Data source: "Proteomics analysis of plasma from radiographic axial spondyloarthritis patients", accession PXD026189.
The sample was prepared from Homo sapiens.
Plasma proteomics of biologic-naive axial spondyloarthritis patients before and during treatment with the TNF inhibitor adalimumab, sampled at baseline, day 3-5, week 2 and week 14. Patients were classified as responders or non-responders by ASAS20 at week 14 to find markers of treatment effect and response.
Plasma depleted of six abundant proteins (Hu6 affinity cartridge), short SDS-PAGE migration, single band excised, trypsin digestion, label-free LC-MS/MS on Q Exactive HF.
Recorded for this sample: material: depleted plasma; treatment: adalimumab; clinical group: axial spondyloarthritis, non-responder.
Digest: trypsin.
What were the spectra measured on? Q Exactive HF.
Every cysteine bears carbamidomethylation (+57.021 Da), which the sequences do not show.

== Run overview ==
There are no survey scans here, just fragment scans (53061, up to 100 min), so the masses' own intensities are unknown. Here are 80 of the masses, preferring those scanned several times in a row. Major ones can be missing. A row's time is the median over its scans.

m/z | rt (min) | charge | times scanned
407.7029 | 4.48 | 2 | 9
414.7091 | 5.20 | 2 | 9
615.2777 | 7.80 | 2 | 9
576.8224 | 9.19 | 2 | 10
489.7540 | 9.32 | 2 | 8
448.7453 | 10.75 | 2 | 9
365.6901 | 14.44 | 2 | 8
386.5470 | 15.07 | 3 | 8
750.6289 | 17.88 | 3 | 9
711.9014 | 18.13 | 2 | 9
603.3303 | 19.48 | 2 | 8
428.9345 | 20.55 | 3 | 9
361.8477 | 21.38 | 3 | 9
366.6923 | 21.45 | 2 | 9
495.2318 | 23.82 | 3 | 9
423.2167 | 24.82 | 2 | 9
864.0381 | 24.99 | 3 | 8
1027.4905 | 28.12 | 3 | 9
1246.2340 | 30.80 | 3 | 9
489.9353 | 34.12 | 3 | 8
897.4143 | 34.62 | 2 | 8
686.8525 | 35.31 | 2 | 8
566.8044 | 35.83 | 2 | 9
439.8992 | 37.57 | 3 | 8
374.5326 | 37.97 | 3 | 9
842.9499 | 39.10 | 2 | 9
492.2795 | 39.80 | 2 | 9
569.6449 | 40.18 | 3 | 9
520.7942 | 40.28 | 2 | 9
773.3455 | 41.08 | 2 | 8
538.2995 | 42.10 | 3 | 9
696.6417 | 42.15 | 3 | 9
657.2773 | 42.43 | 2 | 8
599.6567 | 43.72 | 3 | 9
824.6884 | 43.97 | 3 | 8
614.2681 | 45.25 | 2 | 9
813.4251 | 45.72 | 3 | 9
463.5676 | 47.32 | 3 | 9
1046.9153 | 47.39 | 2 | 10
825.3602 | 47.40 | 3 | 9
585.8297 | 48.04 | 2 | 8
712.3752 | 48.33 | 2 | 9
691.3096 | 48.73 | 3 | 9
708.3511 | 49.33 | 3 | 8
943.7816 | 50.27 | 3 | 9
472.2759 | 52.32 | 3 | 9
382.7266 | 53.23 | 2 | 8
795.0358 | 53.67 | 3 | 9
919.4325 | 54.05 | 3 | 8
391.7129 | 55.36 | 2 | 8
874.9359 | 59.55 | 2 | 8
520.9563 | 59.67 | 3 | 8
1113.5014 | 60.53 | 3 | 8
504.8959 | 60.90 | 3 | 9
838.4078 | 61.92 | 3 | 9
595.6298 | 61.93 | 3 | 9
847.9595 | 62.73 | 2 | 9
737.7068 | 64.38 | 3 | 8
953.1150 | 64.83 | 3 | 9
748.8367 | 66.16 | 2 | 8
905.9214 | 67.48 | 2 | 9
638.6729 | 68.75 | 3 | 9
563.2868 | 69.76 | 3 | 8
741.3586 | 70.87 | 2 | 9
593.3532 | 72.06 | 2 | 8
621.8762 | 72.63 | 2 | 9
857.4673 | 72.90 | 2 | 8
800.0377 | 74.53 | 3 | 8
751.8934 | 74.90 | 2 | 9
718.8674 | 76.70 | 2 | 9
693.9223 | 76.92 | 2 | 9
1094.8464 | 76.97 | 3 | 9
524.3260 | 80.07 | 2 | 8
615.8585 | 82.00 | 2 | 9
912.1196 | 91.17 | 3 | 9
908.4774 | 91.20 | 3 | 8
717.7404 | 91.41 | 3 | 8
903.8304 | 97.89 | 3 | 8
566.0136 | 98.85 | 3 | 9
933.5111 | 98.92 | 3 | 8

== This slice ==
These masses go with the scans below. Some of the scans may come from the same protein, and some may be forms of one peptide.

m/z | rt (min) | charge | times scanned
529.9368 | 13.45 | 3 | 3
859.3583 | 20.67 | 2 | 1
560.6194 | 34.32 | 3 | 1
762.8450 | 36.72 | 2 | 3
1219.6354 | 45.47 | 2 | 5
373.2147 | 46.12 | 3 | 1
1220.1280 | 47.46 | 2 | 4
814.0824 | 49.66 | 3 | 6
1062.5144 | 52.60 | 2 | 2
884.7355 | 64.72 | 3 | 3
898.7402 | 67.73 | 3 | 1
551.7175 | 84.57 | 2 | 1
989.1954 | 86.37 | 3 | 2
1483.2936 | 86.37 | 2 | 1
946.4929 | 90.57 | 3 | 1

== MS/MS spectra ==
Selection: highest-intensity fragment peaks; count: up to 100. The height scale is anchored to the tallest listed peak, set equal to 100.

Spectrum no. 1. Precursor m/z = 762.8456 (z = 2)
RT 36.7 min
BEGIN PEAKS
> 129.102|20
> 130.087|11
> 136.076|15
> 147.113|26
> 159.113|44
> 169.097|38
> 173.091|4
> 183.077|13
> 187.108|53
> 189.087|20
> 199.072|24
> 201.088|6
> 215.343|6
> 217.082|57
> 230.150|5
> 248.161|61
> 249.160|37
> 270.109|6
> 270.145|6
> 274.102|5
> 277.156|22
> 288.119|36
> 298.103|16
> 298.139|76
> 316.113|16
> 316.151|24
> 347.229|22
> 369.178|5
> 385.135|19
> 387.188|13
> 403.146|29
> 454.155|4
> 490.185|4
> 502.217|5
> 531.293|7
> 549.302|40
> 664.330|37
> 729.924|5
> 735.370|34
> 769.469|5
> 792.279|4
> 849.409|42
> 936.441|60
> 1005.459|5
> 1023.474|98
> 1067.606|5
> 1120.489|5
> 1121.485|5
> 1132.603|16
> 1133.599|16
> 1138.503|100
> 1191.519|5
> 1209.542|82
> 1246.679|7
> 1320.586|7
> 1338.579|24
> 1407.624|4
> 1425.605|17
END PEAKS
Best match: VSEADSSNADW(+15.99)VTK (prob. 0.90)
Interpreted peaks: y1 147.11 | y2 248.16 | y3 347.23 | y4 549.30 | y5 664.33 | y6 735.37 | y7 849.41 | y8 936.44 | y9 1023.47 | y10 1138.50 | y11 1209.54 | y12 1338.58 | y13 1425.61 | b2 187.11 | b3 316.15 | b4 387.19 | b5 502.22 | y1-H2O 129.10 | y1-NH3 130.09 | y2-H2O 230.15 | y4-H2O 531.29 | y9-H2O 1005.46 | y10-H2O 1120.49 | y10-NH3 1121.49 | y11-H2O 1191.52 | y12-H2O 1320.59 | b2-H2O 169.10 | b3-H2O 298.14 | b4-H2O 369.18 | a2 159.11 | int EA-CO 173.09 | int EA-H2O 183.08 | int SE-CO 189.09 | int SE-H2O 199.07 | int EA 201.09 | int SE 217.08 | int SEA-H2O 270.11 | int ADS 274.10 | int SEA 288.12 | int EAD-H2O 298.10 | int EAD 316.11 | int SEAD 403.15

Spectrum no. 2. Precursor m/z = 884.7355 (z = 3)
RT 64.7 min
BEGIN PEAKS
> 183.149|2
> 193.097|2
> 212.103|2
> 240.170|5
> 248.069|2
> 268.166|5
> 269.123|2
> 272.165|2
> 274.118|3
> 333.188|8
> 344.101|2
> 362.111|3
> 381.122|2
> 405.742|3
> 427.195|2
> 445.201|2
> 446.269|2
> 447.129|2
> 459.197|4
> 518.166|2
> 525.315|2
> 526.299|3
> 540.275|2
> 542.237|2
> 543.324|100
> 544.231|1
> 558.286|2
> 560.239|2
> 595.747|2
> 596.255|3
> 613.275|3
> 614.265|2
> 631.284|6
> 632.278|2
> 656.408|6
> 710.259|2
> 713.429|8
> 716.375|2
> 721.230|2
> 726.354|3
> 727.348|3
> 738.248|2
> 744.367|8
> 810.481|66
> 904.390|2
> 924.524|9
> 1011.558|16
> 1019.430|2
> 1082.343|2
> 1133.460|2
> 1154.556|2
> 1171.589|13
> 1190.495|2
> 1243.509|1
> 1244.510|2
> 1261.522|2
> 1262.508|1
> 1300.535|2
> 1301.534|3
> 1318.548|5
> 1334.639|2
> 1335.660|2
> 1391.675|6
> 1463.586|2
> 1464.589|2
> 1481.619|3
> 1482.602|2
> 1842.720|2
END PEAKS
Best match: WSGQTAICDNGAGYCSNPGIPIGTR (prob. 0.99)
Interpreted peaks: y3 333.19 | y4 446.27 | y5 543.32 | y5++ 272.17 | y6 656.41 | y7 713.43 | y8 810.48 | y8++ 405.74 | y9 924.52 | y10 1011.56 | y11 1171.59 | y12 1334.64 | y13 1391.68 | b2 274.12 | b4 459.20 | b5 560.24 | b6 631.28 | b7 744.37 | b8 904.39 | b9 1019.43 | b10 1133.46 | b11 1190.50 | b12 1261.52 | b13 1318.55 | b14 1481.62 | b17 1842.72 | y5-H2O 525.32 | y5-NH3 526.30 | y11-NH3 1154.56 | b5-H2O 542.24 | b6-H2O 613.28 | b6-NH3 614.27 | b7-H2O 726.35 | b7-NH3 727.35 | b12-H2O 1243.51 | b12-NH3 1244.51 | b13-H2O 1300.54 | b13-NH3 1301.53 | b14-H2O 1463.59 | b14-NH3 1464.59 | a7 716.38 | int NP 212.10 | int CS 248.07 | int PGI 268.17 | int NPG 269.12 | int CSN-H2O 344.10 | int CSN 362.11 | int GYC 381.12 | int CDNG 447.13

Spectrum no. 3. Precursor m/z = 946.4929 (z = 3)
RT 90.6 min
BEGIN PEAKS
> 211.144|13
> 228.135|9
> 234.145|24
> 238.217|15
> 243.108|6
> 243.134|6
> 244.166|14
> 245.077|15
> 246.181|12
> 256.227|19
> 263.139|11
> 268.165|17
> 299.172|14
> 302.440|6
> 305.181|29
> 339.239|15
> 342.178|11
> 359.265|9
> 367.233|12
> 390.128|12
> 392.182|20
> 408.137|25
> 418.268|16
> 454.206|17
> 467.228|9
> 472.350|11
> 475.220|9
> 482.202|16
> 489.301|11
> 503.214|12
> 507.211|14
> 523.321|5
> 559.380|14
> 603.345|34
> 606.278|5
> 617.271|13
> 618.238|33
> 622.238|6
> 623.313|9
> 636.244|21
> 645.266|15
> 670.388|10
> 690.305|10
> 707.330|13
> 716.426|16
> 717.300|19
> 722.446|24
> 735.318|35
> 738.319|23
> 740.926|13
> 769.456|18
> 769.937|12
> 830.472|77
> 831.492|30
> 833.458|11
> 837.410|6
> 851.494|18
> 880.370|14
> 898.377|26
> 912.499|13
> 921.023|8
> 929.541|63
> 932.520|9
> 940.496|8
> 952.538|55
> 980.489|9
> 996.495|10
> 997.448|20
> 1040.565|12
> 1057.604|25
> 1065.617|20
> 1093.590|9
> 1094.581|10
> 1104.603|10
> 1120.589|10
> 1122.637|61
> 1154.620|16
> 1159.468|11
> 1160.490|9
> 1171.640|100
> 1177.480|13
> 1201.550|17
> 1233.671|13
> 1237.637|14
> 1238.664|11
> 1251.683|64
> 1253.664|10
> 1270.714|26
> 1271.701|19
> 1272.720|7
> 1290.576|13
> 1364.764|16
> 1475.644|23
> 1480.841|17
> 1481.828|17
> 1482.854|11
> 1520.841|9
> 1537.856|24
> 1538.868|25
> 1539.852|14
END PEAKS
Best match: EDYLDVYVFGVGPLVNQVNINALASK (prob. 0.99)
Interpreted peaks: y2 234.15 | y3 305.18 | y4 418.27 | y5 489.30 | y6 603.35 | y7 716.43 | y8 830.47 | y9 929.54 | y10 1057.60 | y11 1171.64 | y12 1270.71 | y14 1480.84 | y14++ 740.93 | y15 1537.86 | y18++ 921.02 | b2 245.08 | b3 408.14 | b5 636.24 | b6 735.32 | b7 898.38 | b8 997.45 | b10 1201.55 | y9-NH3 912.50 | y10-NH3 1040.57 | y11-NH3 1154.62 | y12-NH3 1253.66 | y15-NH3 1520.84 | b3-H2O 390.13 | b4-H2O 503.21 | b5-H2O 618.24 | b6-H2O 717.30 | b7-H2O 880.37 | precursor-H2O+++ 940.50 | int PL 211.14 | int QV 228.14 | int NQ 243.11 | int VY 263.14 | int GPL 268.17 | int INA 299.17 | int VNQ 342.18 | int VGPL 367.23 | int DYL 392.18 | int YVFG 467.23 | int DYLD 507.21 | y15 M+1 1538.87

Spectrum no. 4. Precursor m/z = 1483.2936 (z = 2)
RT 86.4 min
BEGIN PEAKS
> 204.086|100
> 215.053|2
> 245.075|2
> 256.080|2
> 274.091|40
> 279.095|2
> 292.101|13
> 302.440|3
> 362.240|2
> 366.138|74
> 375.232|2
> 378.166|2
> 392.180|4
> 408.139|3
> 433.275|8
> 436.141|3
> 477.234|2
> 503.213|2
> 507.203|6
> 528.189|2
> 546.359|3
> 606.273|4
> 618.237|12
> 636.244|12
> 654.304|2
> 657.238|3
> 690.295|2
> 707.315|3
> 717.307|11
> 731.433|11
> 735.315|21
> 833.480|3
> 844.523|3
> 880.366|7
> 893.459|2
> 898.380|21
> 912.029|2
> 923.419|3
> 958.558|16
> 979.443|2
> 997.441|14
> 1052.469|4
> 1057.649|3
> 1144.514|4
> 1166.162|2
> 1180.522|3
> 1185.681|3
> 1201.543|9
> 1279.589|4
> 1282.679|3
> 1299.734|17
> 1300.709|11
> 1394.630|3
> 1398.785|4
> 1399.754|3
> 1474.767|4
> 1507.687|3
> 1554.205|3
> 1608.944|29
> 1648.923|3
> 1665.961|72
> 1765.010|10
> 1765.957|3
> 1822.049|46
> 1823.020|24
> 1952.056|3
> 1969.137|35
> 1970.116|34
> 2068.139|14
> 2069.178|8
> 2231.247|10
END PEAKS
Compared with scan 3, the neutral mass is about 128.12 Da heavier. Shared peaks include scan 3's b2, b3, b5, b6, b7, b8 and b10. Shifted by that mass: that scan's y7 to 844.52 (y8 here), y9 to 1057.65 (y10 here), y11 to 1299.73 (y12 here), y14 to 1608.94 (y15 here), y15 to 1665.96 (y16 here).
Best match: EDYLDVYVFGVGPLVNQVNINALASKK (prob. 0.99)
Interpreted peaks: y3 362.24 | y4 433.28 | y5 546.36 | y7 731.43 | y8 844.52 | y9 958.56 | y10 1057.65 | y11 1185.68 | y12 1299.73 | y13 1398.79 | y15 1608.94 | y16 1665.96 | y16++ 833.48 | y17 1765.01 | y18 1822.05 | y19 1969.14 | y21 2231.25 | b2 245.08 | b3 408.14 | b5 636.24 | b6 735.32 | b7 898.38 | b8 997.44 | b9 1144.51 | b10 1201.54 | y16-NH3 1648.92 | b4-H2O 503.21 | b5-H2O 618.24 | b6-H2O 717.31 | b7-H2O 880.37 | b8-H2O 979.44 | precursor-NH3++ 1474.77 | int DY 279.10 | int DVY 378.17 | int DYL 392.18 | int DVYV 477.23 | int DYLD 507.20

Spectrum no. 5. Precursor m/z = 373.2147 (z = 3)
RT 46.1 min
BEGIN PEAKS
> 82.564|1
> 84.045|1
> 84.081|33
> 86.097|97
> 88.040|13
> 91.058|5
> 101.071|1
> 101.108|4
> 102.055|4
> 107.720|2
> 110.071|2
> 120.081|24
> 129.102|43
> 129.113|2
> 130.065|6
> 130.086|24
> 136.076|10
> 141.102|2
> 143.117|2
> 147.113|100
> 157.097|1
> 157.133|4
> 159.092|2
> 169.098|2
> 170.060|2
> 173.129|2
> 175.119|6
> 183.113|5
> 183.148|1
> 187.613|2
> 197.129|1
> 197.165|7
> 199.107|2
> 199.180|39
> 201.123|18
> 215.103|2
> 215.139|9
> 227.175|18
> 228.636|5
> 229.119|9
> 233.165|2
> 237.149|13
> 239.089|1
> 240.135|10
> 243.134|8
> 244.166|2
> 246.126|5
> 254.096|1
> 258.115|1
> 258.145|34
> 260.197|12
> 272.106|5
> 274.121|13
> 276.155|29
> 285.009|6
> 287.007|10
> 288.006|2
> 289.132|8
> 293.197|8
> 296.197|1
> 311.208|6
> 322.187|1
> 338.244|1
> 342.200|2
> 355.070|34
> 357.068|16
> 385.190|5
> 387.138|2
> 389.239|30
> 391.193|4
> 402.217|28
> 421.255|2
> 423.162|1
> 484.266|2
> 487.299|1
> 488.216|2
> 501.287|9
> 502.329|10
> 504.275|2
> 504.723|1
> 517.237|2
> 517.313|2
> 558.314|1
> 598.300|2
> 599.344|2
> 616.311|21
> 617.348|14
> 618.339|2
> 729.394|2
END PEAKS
Best match: KCLVN(+0.98)LIEK (prob. 0.99)
Interpreted peaks: y1 147.11 | y2 276.16 | y3 389.24 | y4 502.33 | y5 617.35 | b2 289.13 | b3 402.22 | b4 501.29 | b5 616.31 | b6 729.39 | y1-H2O 129.10 | y1-NH3 130.09 | y2-H2O 258.15 | y5-H2O 599.34 | b2-NH3 272.11 | b3-NH3 385.19 | b4-NH3 484.27 | b5-H2O 598.30 | a1 101.11 | int LI-CO 199.18 | int N(+0.98)L-CO 201.12 | int VN(+0.98) 215.10 | int IE-CO 215.14 | int LI 227.18 | int N(+0.98)L 229.12 | int IE 243.13 | int CL-CO 246.13 | int CL 274.12 | int N(+0.98)LI 342.20 | int CLVN(+0.98) 488.22 | Imm-E-H2O 84.05 | Imm-K-NH3 84.08 | Imm-L/I 86.10 | Imm-E 102.06

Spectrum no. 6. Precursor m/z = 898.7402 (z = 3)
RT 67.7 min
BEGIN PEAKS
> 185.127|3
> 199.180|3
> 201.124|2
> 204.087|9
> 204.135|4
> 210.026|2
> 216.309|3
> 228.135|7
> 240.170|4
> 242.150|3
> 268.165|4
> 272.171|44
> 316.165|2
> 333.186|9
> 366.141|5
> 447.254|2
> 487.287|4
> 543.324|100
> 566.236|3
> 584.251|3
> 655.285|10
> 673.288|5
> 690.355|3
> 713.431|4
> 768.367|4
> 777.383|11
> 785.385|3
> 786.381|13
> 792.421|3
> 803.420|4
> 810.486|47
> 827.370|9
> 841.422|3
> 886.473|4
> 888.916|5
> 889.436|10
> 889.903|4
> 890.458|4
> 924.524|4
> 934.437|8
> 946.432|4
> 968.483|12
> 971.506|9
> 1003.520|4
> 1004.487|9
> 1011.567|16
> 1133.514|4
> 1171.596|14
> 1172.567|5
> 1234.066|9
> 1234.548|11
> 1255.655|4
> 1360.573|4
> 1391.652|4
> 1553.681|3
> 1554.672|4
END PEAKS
Best match: (+42.01)-WSGQTAICDNGAGYCSNPGIPIGTR (prob. 0.40)
Interpreted peaks: y3 333.19 | y5 543.32 | y5++ 272.17 | y7 713.43 | y8 810.49 | y9 924.52 | y10 1011.57 | y11 1171.60 | y13 1391.65 | b6 673.29 | b7 786.38 | b13 1360.57 | y3-NH3 316.17 | b5-H2O 584.25 | b6-H2O 655.29 | b7-H2O 768.37 | int AI 185.13 | int PGI 268.17

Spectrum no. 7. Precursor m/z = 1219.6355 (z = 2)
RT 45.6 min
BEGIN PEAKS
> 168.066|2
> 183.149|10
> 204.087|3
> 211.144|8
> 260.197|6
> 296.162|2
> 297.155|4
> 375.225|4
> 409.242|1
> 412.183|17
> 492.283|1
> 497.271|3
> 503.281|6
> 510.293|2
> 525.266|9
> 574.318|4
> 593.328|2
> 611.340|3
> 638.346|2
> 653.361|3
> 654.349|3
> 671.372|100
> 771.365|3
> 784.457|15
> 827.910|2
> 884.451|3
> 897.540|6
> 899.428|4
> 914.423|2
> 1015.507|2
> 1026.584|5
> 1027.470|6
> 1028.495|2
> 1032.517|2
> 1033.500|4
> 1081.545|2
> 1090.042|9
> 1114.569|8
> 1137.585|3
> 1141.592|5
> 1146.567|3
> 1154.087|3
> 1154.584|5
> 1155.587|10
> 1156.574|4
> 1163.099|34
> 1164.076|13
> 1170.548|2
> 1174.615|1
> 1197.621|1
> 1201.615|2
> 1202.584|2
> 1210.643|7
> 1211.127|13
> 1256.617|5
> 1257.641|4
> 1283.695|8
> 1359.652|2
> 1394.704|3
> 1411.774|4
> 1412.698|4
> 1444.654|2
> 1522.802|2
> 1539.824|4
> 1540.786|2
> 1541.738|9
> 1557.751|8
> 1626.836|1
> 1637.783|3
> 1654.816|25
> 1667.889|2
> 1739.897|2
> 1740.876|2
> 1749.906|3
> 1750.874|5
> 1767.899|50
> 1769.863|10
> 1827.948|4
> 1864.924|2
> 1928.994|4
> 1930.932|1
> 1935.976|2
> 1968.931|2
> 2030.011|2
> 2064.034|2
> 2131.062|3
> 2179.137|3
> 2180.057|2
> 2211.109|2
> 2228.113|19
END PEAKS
Best match: LPPTTTCQQQKEELLPAQDIK (prob. 0.99)
Interpreted peaks: y2 260.20 | y3 375.23 | y4 503.28 | y5 574.32 | y6 671.37 | y7 784.46 | y8 897.54 | y9 1026.58 | y11 1283.70 | y12 1411.77 | y13 1539.82 | y14 1667.89 | y15 1827.95 | y16 1928.99 | y17 2030.01 | y17++ 1015.51 | y18 2131.06 | y19 2228.11 | y19++ 1114.57 | y20++ 1163.10 | b2 211.14 | b4 409.24 | b5 510.29 | b6 611.34 | b7 771.37 | b8 899.43 | b9 1027.47 | b12 1412.70 | b13 1541.74 | b14 1654.82 | b14++ 827.91 | b15 1767.90 | b15++ 884.45 | b16 1864.92 | b17 1935.98 | b18 2064.03 | b18++ 1032.52 | b19++ 1090.04 | b20++ 1146.57 | y6-H2O 653.36 | y6-NH3 654.35 | y13-NH3 1522.80 | y19-NH3 2211.11 | y20-H2O++ 1154.09 | y20-NH3++ 1154.58 | b5-H2O 492.28 | b6-H2O 593.33 | b14-NH3 1637.78 | b15-H2O 1749.91 | b15-NH3 1750.87 | b19-NH3++ 1081.55 | b20-H2O++ 1137.59 | a2 183.15 | a15 1739.90 | precursor-H2O++ 1210.64 | precursor-NH3++ 1211.13 | int PPT 296.16 | int PAQ 297.16 | int PAQD 412.18 | int PAQDI 525.27

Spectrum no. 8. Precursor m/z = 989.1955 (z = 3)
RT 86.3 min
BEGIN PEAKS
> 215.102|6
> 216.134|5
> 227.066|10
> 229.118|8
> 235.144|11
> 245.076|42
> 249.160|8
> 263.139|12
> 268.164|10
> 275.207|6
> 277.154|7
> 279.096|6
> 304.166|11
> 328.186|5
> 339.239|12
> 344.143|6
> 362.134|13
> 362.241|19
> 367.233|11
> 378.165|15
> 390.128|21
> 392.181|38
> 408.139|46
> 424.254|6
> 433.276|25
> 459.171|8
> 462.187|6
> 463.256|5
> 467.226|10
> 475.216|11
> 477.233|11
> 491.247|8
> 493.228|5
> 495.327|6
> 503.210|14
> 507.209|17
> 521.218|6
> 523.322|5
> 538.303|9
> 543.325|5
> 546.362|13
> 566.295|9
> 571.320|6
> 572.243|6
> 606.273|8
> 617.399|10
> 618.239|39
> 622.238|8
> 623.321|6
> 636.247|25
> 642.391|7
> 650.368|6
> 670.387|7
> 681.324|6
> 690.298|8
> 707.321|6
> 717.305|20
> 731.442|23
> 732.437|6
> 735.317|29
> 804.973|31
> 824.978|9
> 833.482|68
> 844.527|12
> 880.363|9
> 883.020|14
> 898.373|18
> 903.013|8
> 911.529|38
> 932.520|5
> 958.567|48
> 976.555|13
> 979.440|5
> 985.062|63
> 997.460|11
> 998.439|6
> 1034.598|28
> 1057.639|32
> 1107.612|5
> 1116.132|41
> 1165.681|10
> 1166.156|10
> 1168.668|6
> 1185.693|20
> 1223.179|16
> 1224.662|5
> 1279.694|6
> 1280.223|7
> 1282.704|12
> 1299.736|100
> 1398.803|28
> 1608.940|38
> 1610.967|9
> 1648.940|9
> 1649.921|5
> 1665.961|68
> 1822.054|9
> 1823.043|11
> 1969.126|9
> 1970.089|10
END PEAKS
The same neutral mass as scan 4, at another charge and at about the same time. The peaks in common include that scan's y11, y12, y13, y15, y16, y16++, y18 and y19.
Best match: EDYLDVYVFGVGPLVNQVNINALASKK (prob. 0.99)
Interpreted peaks: y2 275.21 | y3 362.24 | y4 433.28 | y5 546.36 | y6 617.40 | y7 731.44 | y8 844.53 | y9 958.57 | y10 1057.64 | y11 1185.69 | y12 1299.74 | y12++ 650.37 | y13 1398.80 | y15 1608.94 | y15++ 804.97 | y16 1665.96 | y16++ 833.48 | y17++ 883.02 | y18 1822.05 | y18++ 911.53 | y19 1969.13 | y19++ 985.06 | y20++ 1034.60 | y21++ 1116.13 | y23++ 1223.18 | b2 245.08 | b3 408.14 | b4 521.22 | b5 636.25 | b6 735.32 | b7 898.37 | b8 997.46 | y11-NH3 1168.67 | y12-NH3 1282.70 | y16-NH3 1648.94 | y16-NH3++ 824.98 | y18-NH3++ 903.01 | y19-NH3++ 976.56 | y21-NH3++ 1107.61 | b2-H2O 227.07 | b3-H2O 390.13 | b4-H2O 503.21 | b5-H2O 618.24 | b6-H2O 717.31 | b7-H2O 880.36 | b8-H2O 979.44 | a4 493.23 | a6 707.32 | int DV 215.10 | int SK 216.13 | int LD 229.12 | int VY-CO 235.14 | int YL-CO 249.16 | int VY 263.14 | int GPL 268.16 | int YL 277.15 | int DY 279.10 | int VFG 304.17 | int LDV 328.19 | int VGPL 367.23 | int DVY 378.17 | int DYL 392.18 | int PLVN 424.25 | int YVFG 467.23 | int DVYV 477.23 | int YLDV 491.25 | int DYLD 507.21 | y18 M+1 1823.04

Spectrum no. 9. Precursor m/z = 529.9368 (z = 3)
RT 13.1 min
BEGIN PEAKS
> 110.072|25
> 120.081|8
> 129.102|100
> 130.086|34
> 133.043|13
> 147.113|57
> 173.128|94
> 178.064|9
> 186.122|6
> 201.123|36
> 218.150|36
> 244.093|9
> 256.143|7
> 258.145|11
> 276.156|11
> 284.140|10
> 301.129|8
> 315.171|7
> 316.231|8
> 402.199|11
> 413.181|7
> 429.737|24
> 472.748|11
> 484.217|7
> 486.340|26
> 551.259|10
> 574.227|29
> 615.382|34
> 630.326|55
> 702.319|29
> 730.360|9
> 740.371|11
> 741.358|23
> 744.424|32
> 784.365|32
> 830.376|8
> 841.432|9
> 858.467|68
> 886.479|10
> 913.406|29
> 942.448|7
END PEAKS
Best match: KGTDYHKQPWQ(+0.98)AK (prob. 0.95)
Interpreted peaks: y1 147.11 | y2 218.15 | y5 630.33 | y7 886.48 | y12++ 730.36 | b2 186.12 | b4 402.20 | b6 702.32 | y1-H2O 129.10 | y1-NH3 130.09 | y2-NH3 201.12 | y6-NH3 741.36 | int PWQ(+0.98) 413.18 | int PWQ(+0.98)A 484.22 | Imm-H 110.07

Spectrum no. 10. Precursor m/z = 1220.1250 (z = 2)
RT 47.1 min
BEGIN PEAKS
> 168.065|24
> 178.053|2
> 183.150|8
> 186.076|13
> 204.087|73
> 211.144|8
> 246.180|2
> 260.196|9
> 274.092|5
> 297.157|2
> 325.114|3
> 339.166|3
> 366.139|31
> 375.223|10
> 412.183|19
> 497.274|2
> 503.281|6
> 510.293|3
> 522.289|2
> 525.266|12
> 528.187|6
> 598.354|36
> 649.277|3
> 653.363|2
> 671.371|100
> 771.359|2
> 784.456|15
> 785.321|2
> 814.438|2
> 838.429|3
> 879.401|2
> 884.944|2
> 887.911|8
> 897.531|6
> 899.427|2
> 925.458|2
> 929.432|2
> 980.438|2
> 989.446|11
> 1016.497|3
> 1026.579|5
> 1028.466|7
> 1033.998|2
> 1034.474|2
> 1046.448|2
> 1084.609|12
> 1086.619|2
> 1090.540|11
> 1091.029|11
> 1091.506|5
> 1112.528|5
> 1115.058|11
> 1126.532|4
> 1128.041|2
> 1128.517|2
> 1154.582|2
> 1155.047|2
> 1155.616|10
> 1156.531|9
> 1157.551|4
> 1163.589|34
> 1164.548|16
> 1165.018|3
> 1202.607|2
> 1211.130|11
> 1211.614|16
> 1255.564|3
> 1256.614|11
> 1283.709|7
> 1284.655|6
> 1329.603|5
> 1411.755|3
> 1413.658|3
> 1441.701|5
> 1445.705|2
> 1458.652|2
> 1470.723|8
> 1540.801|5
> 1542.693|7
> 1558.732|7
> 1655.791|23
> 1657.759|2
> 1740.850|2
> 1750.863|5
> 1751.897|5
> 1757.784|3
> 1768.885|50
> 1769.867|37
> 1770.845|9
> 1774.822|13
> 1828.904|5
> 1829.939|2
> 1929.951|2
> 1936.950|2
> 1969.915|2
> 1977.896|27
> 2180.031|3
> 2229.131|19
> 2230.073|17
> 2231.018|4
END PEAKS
Compared with scan 7, this peptide measures about 0.98 Da heavier. The peaks in common include scan 7's y3, y4, y6, y7, y8, y9, y11 and y12. Shifted by that mass: that scan's b9 to 1028.47, b12 to 1413.66, b13 to 1542.69, b14 to 1655.79, b15 to 1768.89.
Best match: LPPTTTCQQ(+0.98)QKEELLPAQDIK (prob. 0.95)
Interpreted peaks: y2 260.20 | y3 375.22 | y4 503.28 | y6 671.37 | y7 784.46 | y8 897.53 | y9 1026.58 | y10 1155.62 | y11 1283.71 | y12 1411.76 | y13 1540.80 | y15 1828.90 | y16 1929.95 | y19 2229.13 | y19++ 1115.06 | y20++ 1163.59 | b2 211.14 | b5 510.29 | b7 771.36 | b8 899.43 | b9 1028.47 | b10 1156.53 | b12 1413.66 | b13 1542.69 | b14 1655.79 | b15 1768.89 | b15++ 884.94 | b17 1936.95 | b19 2180.03 | b19++ 1090.54 | y6-H2O 653.36 | y20-H2O++ 1154.58 | b15-H2O 1750.86 | a2 183.15 | precursor-H2O++ 1211.13 | precursor-NH3++ 1211.61 | int PAQ 297.16 | int PAQD 412.18 | int PAQDI 525.27

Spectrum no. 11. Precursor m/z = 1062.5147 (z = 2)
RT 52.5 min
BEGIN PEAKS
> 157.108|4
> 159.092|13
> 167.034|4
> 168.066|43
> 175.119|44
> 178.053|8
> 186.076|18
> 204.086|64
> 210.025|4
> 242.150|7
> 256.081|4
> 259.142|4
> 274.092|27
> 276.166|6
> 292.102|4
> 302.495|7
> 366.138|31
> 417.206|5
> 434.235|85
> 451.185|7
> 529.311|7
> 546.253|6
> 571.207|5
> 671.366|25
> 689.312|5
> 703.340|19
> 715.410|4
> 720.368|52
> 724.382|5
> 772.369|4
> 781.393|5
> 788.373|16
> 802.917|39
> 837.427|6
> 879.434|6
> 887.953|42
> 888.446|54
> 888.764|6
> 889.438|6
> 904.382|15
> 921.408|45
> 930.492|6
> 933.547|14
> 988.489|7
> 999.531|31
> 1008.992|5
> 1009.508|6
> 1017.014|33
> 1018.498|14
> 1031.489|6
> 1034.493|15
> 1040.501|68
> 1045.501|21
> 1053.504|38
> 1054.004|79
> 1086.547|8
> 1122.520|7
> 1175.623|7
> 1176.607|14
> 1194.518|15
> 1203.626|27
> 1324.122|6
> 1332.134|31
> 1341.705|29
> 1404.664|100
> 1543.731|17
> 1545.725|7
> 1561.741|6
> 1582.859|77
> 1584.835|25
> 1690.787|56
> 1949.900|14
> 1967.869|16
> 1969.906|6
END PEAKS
Best match: YGQ(+0.98)TIRPICLPCTEGTTR (prob. 0.90)
Interpreted peaks: y1 175.12 | y2 276.17 | y4 434.24 | y8 921.41 | y9 1034.49 | y10 1194.52 | y12 1404.66 | y14++ 837.43 | y15++ 887.95 | b4 451.19 | b6 720.37 | b8 930.49 | b10 1203.63 | b13 1561.74 | b14 1690.79 | b17 1949.90 | y1-H2O 157.11 | y2-NH3 259.14 | y4-NH3 417.21 | y8-NH3 904.38 | y15-NH3++ 879.43 | b5-H2O 546.25 | b6-NH3 703.34 | b13-H2O 1543.73 | b13-H2O++ 772.37 | a10 1175.62 | precursor-H2O++ 1053.50 | precursor-NH3++ 1054.00

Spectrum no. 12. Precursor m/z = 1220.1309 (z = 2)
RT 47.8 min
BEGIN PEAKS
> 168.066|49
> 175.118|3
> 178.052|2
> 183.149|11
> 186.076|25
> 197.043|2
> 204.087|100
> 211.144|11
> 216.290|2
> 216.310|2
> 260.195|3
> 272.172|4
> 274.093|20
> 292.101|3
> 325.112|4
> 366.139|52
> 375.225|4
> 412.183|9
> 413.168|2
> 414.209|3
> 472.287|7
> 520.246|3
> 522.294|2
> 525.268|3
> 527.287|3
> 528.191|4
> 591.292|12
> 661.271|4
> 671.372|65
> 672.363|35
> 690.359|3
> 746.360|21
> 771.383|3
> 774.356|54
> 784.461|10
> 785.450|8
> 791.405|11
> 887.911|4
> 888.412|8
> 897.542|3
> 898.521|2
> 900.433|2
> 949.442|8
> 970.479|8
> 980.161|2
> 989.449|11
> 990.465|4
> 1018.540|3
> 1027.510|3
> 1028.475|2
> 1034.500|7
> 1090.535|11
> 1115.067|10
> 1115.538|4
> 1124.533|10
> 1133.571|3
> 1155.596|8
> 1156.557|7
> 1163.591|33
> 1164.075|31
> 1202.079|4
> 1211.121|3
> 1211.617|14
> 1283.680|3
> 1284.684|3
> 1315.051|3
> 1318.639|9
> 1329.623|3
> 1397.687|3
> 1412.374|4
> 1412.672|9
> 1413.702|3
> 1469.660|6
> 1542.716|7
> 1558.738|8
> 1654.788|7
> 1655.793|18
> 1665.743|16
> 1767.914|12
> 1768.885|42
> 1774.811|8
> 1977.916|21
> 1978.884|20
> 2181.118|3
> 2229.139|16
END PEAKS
Best match: LPPTTTCQQ(+0.98)QKEELLPAQDIK (prob. 0.40) / LPPTTTCQ(+0.98)QQKEELLPAQDIK (prob. 0.35)
Same sequence; the site is what is uncertain.
Interpreted peaks (best match): y2 260.20 | y3 375.23 | y6 671.37 | y7 784.46 | y8 897.54 | y19 2229.14 | y19++ 1115.07 | y20++ 1163.59 | b2 211.14 | b7 771.38 | b9 1028.48 | b13 1542.72 | b14 1655.79 | b15 1768.89 | b19++ 1090.54 | a2 183.15 | precursor-H2O++ 1211.12 | precursor-NH3++ 1211.62 | int PAQD 412.18 | int PAQDI 525.27

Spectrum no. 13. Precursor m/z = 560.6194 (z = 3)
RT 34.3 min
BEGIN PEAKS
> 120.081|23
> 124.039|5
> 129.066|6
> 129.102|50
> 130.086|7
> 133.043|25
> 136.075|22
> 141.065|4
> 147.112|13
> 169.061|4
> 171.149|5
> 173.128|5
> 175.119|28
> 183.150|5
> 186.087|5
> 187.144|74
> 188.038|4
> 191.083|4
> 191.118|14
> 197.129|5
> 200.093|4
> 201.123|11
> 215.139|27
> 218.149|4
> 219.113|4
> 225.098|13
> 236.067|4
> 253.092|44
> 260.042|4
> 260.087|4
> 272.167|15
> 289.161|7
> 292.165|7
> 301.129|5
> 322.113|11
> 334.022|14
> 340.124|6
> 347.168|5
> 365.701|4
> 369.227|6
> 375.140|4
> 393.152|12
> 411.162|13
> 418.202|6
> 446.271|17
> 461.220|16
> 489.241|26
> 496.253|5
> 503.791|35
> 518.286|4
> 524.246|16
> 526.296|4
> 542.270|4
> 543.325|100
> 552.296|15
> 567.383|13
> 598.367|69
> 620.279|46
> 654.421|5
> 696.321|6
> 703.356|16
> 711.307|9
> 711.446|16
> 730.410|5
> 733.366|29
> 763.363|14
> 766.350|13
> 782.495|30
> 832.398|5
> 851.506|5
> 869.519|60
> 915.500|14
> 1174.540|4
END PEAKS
Best match: TLYKVQ(+0.98)NECPGITR (prob. 0.65) / TLYKVQN(+0.98)ECPGITR (prob. 0.30)
Same sequence; the site is what is uncertain.
Interpreted peaks (best match): y1 175.12 | y4 446.27 | y5 543.33 | y5++ 272.17 | y6 703.36 | y7 832.40 | y12++ 733.37 | y12+++ 489.24 | b2 215.14 | y5-NH3 526.30 | b2-H2O 197.13 | a2 187.14 | Imm-C(cam) 133.04 | Imm-Y 136.08

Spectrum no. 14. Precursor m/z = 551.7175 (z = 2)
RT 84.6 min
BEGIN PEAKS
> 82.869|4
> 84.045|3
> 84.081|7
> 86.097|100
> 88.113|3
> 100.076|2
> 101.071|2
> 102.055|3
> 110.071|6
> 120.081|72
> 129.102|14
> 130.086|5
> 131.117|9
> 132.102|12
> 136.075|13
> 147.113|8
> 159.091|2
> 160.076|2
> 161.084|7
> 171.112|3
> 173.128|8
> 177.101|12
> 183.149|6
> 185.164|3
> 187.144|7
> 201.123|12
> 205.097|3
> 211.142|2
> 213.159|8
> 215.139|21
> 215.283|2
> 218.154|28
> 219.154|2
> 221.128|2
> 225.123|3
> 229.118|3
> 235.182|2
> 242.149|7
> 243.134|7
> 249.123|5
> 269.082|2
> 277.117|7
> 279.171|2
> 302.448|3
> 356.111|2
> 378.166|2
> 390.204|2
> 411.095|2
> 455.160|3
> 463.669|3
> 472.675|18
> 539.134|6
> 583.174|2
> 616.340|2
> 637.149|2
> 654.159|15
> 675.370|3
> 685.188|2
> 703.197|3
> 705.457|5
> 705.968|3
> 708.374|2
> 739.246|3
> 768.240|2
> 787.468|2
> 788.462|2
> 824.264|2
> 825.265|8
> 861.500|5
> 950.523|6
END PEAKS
Best match: LQDEDLGFL with an iron(III) ion in place of three protons (+52.911 Da); the site is not settled (prob. 0.60)
Interpreted peaks: y1 132.10 | y2 279.17 | b2 242.15 | b4 539.13 | b5 654.16 | b7 824.26 | b2-NH3 225.12 | int LG 171.11 | int GF-CO 177.10 | int DL-CO 201.12 | int GF 205.10 | int DL 229.12 | Imm-E-H2O 84.05 | Imm-L/I 86.10 | Imm-Q 101.07 | Imm-E 102.06 | Imm-F 120.08

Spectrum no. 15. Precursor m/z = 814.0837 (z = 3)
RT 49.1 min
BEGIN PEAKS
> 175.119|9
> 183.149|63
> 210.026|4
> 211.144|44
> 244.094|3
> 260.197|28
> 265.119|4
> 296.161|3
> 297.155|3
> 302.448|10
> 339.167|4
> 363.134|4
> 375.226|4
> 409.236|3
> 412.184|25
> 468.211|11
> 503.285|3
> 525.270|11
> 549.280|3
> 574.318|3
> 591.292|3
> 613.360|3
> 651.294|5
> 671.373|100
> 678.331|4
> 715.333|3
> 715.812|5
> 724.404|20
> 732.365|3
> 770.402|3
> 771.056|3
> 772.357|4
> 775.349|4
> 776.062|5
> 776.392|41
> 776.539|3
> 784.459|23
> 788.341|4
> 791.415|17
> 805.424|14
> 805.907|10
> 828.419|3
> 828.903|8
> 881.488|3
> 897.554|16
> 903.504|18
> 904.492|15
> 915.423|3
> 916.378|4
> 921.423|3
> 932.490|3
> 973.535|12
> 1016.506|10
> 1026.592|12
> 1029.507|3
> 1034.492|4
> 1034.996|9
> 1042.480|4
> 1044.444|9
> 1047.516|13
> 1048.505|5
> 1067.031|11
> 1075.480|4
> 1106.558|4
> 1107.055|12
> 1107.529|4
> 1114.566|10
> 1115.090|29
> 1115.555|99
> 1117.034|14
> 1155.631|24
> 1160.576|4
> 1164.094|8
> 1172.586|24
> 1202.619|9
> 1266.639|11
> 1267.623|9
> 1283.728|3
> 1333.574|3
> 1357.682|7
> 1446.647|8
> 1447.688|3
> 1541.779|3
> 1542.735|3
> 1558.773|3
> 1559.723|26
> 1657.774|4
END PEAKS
Best match: LPPTTTCQ(+0.98)Q(+0.98)QKEELLPAQDIK (prob. 0.35) / LPPTTTCQ(+0.98)QQ(+0.98)KEELLPAQDIK (prob. 0.30) / LPPTTTCQQ(+0.98)Q(+0.98)KEELLPAQDIK (prob. 0.30)
Same sequence; the site is what is uncertain.
Interpreted peaks (best match): y2 260.20 | y3 375.23 | y4 503.29 | y5 574.32 | y6 671.37 | y7 784.46 | y8 897.55 | y9 1026.59 | y10 1155.63 | y11 1283.73 | y17++ 1016.51 | y18++ 1067.03 | y19++ 1115.56 | y20++ 1164.09 | y20+++ 776.39 | b2 211.14 | b13++ 772.36 | b14++ 828.90 | y19-H2O++ 1106.56 | y19-NH3++ 1107.06 | b11-H2O 1267.62 | a2 183.15 | int QD 244.09 | int PPT 296.16 | int PAQ 297.16 | int TTC 363.13 | int PAQD 412.18 | int PAQDI 525.27

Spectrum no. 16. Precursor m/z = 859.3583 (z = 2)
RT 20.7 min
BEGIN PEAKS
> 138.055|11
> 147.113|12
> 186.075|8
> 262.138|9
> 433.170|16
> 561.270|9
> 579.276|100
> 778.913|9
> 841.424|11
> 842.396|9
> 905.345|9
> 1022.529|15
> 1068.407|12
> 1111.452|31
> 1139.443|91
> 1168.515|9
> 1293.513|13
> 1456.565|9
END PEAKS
Best match: GSCERDAQ(+0.98)YAPGYDK (prob. 0.80)
Interpreted peaks: y1 147.11 | y2 262.14 | y5 579.28 | b8 905.35 | b9 1068.41 | b10 1139.44 | b12 1293.51 | b13 1456.57 | y5-H2O 561.27 | y10-NH3 1111.45 | int PGYD 433.17

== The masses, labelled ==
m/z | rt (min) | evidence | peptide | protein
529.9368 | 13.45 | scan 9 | KGTDYHKQPWQ(+0.98)AK | CFB
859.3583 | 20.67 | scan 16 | GSCERDAQ(+0.98)YAPGYDK (uncertain) | CFB, if the peptide is right
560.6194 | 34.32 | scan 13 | TLYKVQ(+0.98)NECPGITR (site uncertain) | CPN1
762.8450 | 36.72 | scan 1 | VSEADSSNADW(+15.99)VTK | CFB
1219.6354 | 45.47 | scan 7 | LPPTTTCQQQKEELLPAQDIK | CFB
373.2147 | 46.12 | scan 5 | KCLVN(+0.98)LIEK | CFB
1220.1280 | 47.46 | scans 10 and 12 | LPPTTTCQQ(+0.98)QKEELLPAQDIK | CFB
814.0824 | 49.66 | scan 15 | LPPTTTCQ(+0.98)Q(+0.98)QKEELLPAQDIK (site uncertain) | CFB
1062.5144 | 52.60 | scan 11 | YGQ(+0.98)TIRPICLPCTEGTTR | CFB
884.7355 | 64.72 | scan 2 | WSGQTAICDNGAGYCSNPGIPIGTR | CFB
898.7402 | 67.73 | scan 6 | (+42.01)-WSGQTAICDNGAGYCSNPGIPIGTR (only a guess) | CFB, if the peptide is right
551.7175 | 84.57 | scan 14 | LQDEDLGFL, carrying an iron(III) ion in place of three protons (+52.911 Da) at an undetermined site (uncertain) | CFB, if the peptide is right
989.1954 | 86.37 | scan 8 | EDYLDVYVFGVGPLVNQVNINALASKK | CFB
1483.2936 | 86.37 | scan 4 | EDYLDVYVFGVGPLVNQVNINALASKK | CFB
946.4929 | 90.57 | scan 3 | EDYLDVYVFGVGPLVNQVNINALASK | CFB

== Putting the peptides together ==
- Scans 1, 2, 3, 4, 5, 7, 8, 9, 10, 11 and 15: 8 peptides of Complement factor B (CFB, P00751). These scans cover residues 151-175, 291-299, 324-337, 420-446, 486-498, 588-605 and 609-629 of its 764 residues. Scans 6, 12, 14 and 16 may belong here too.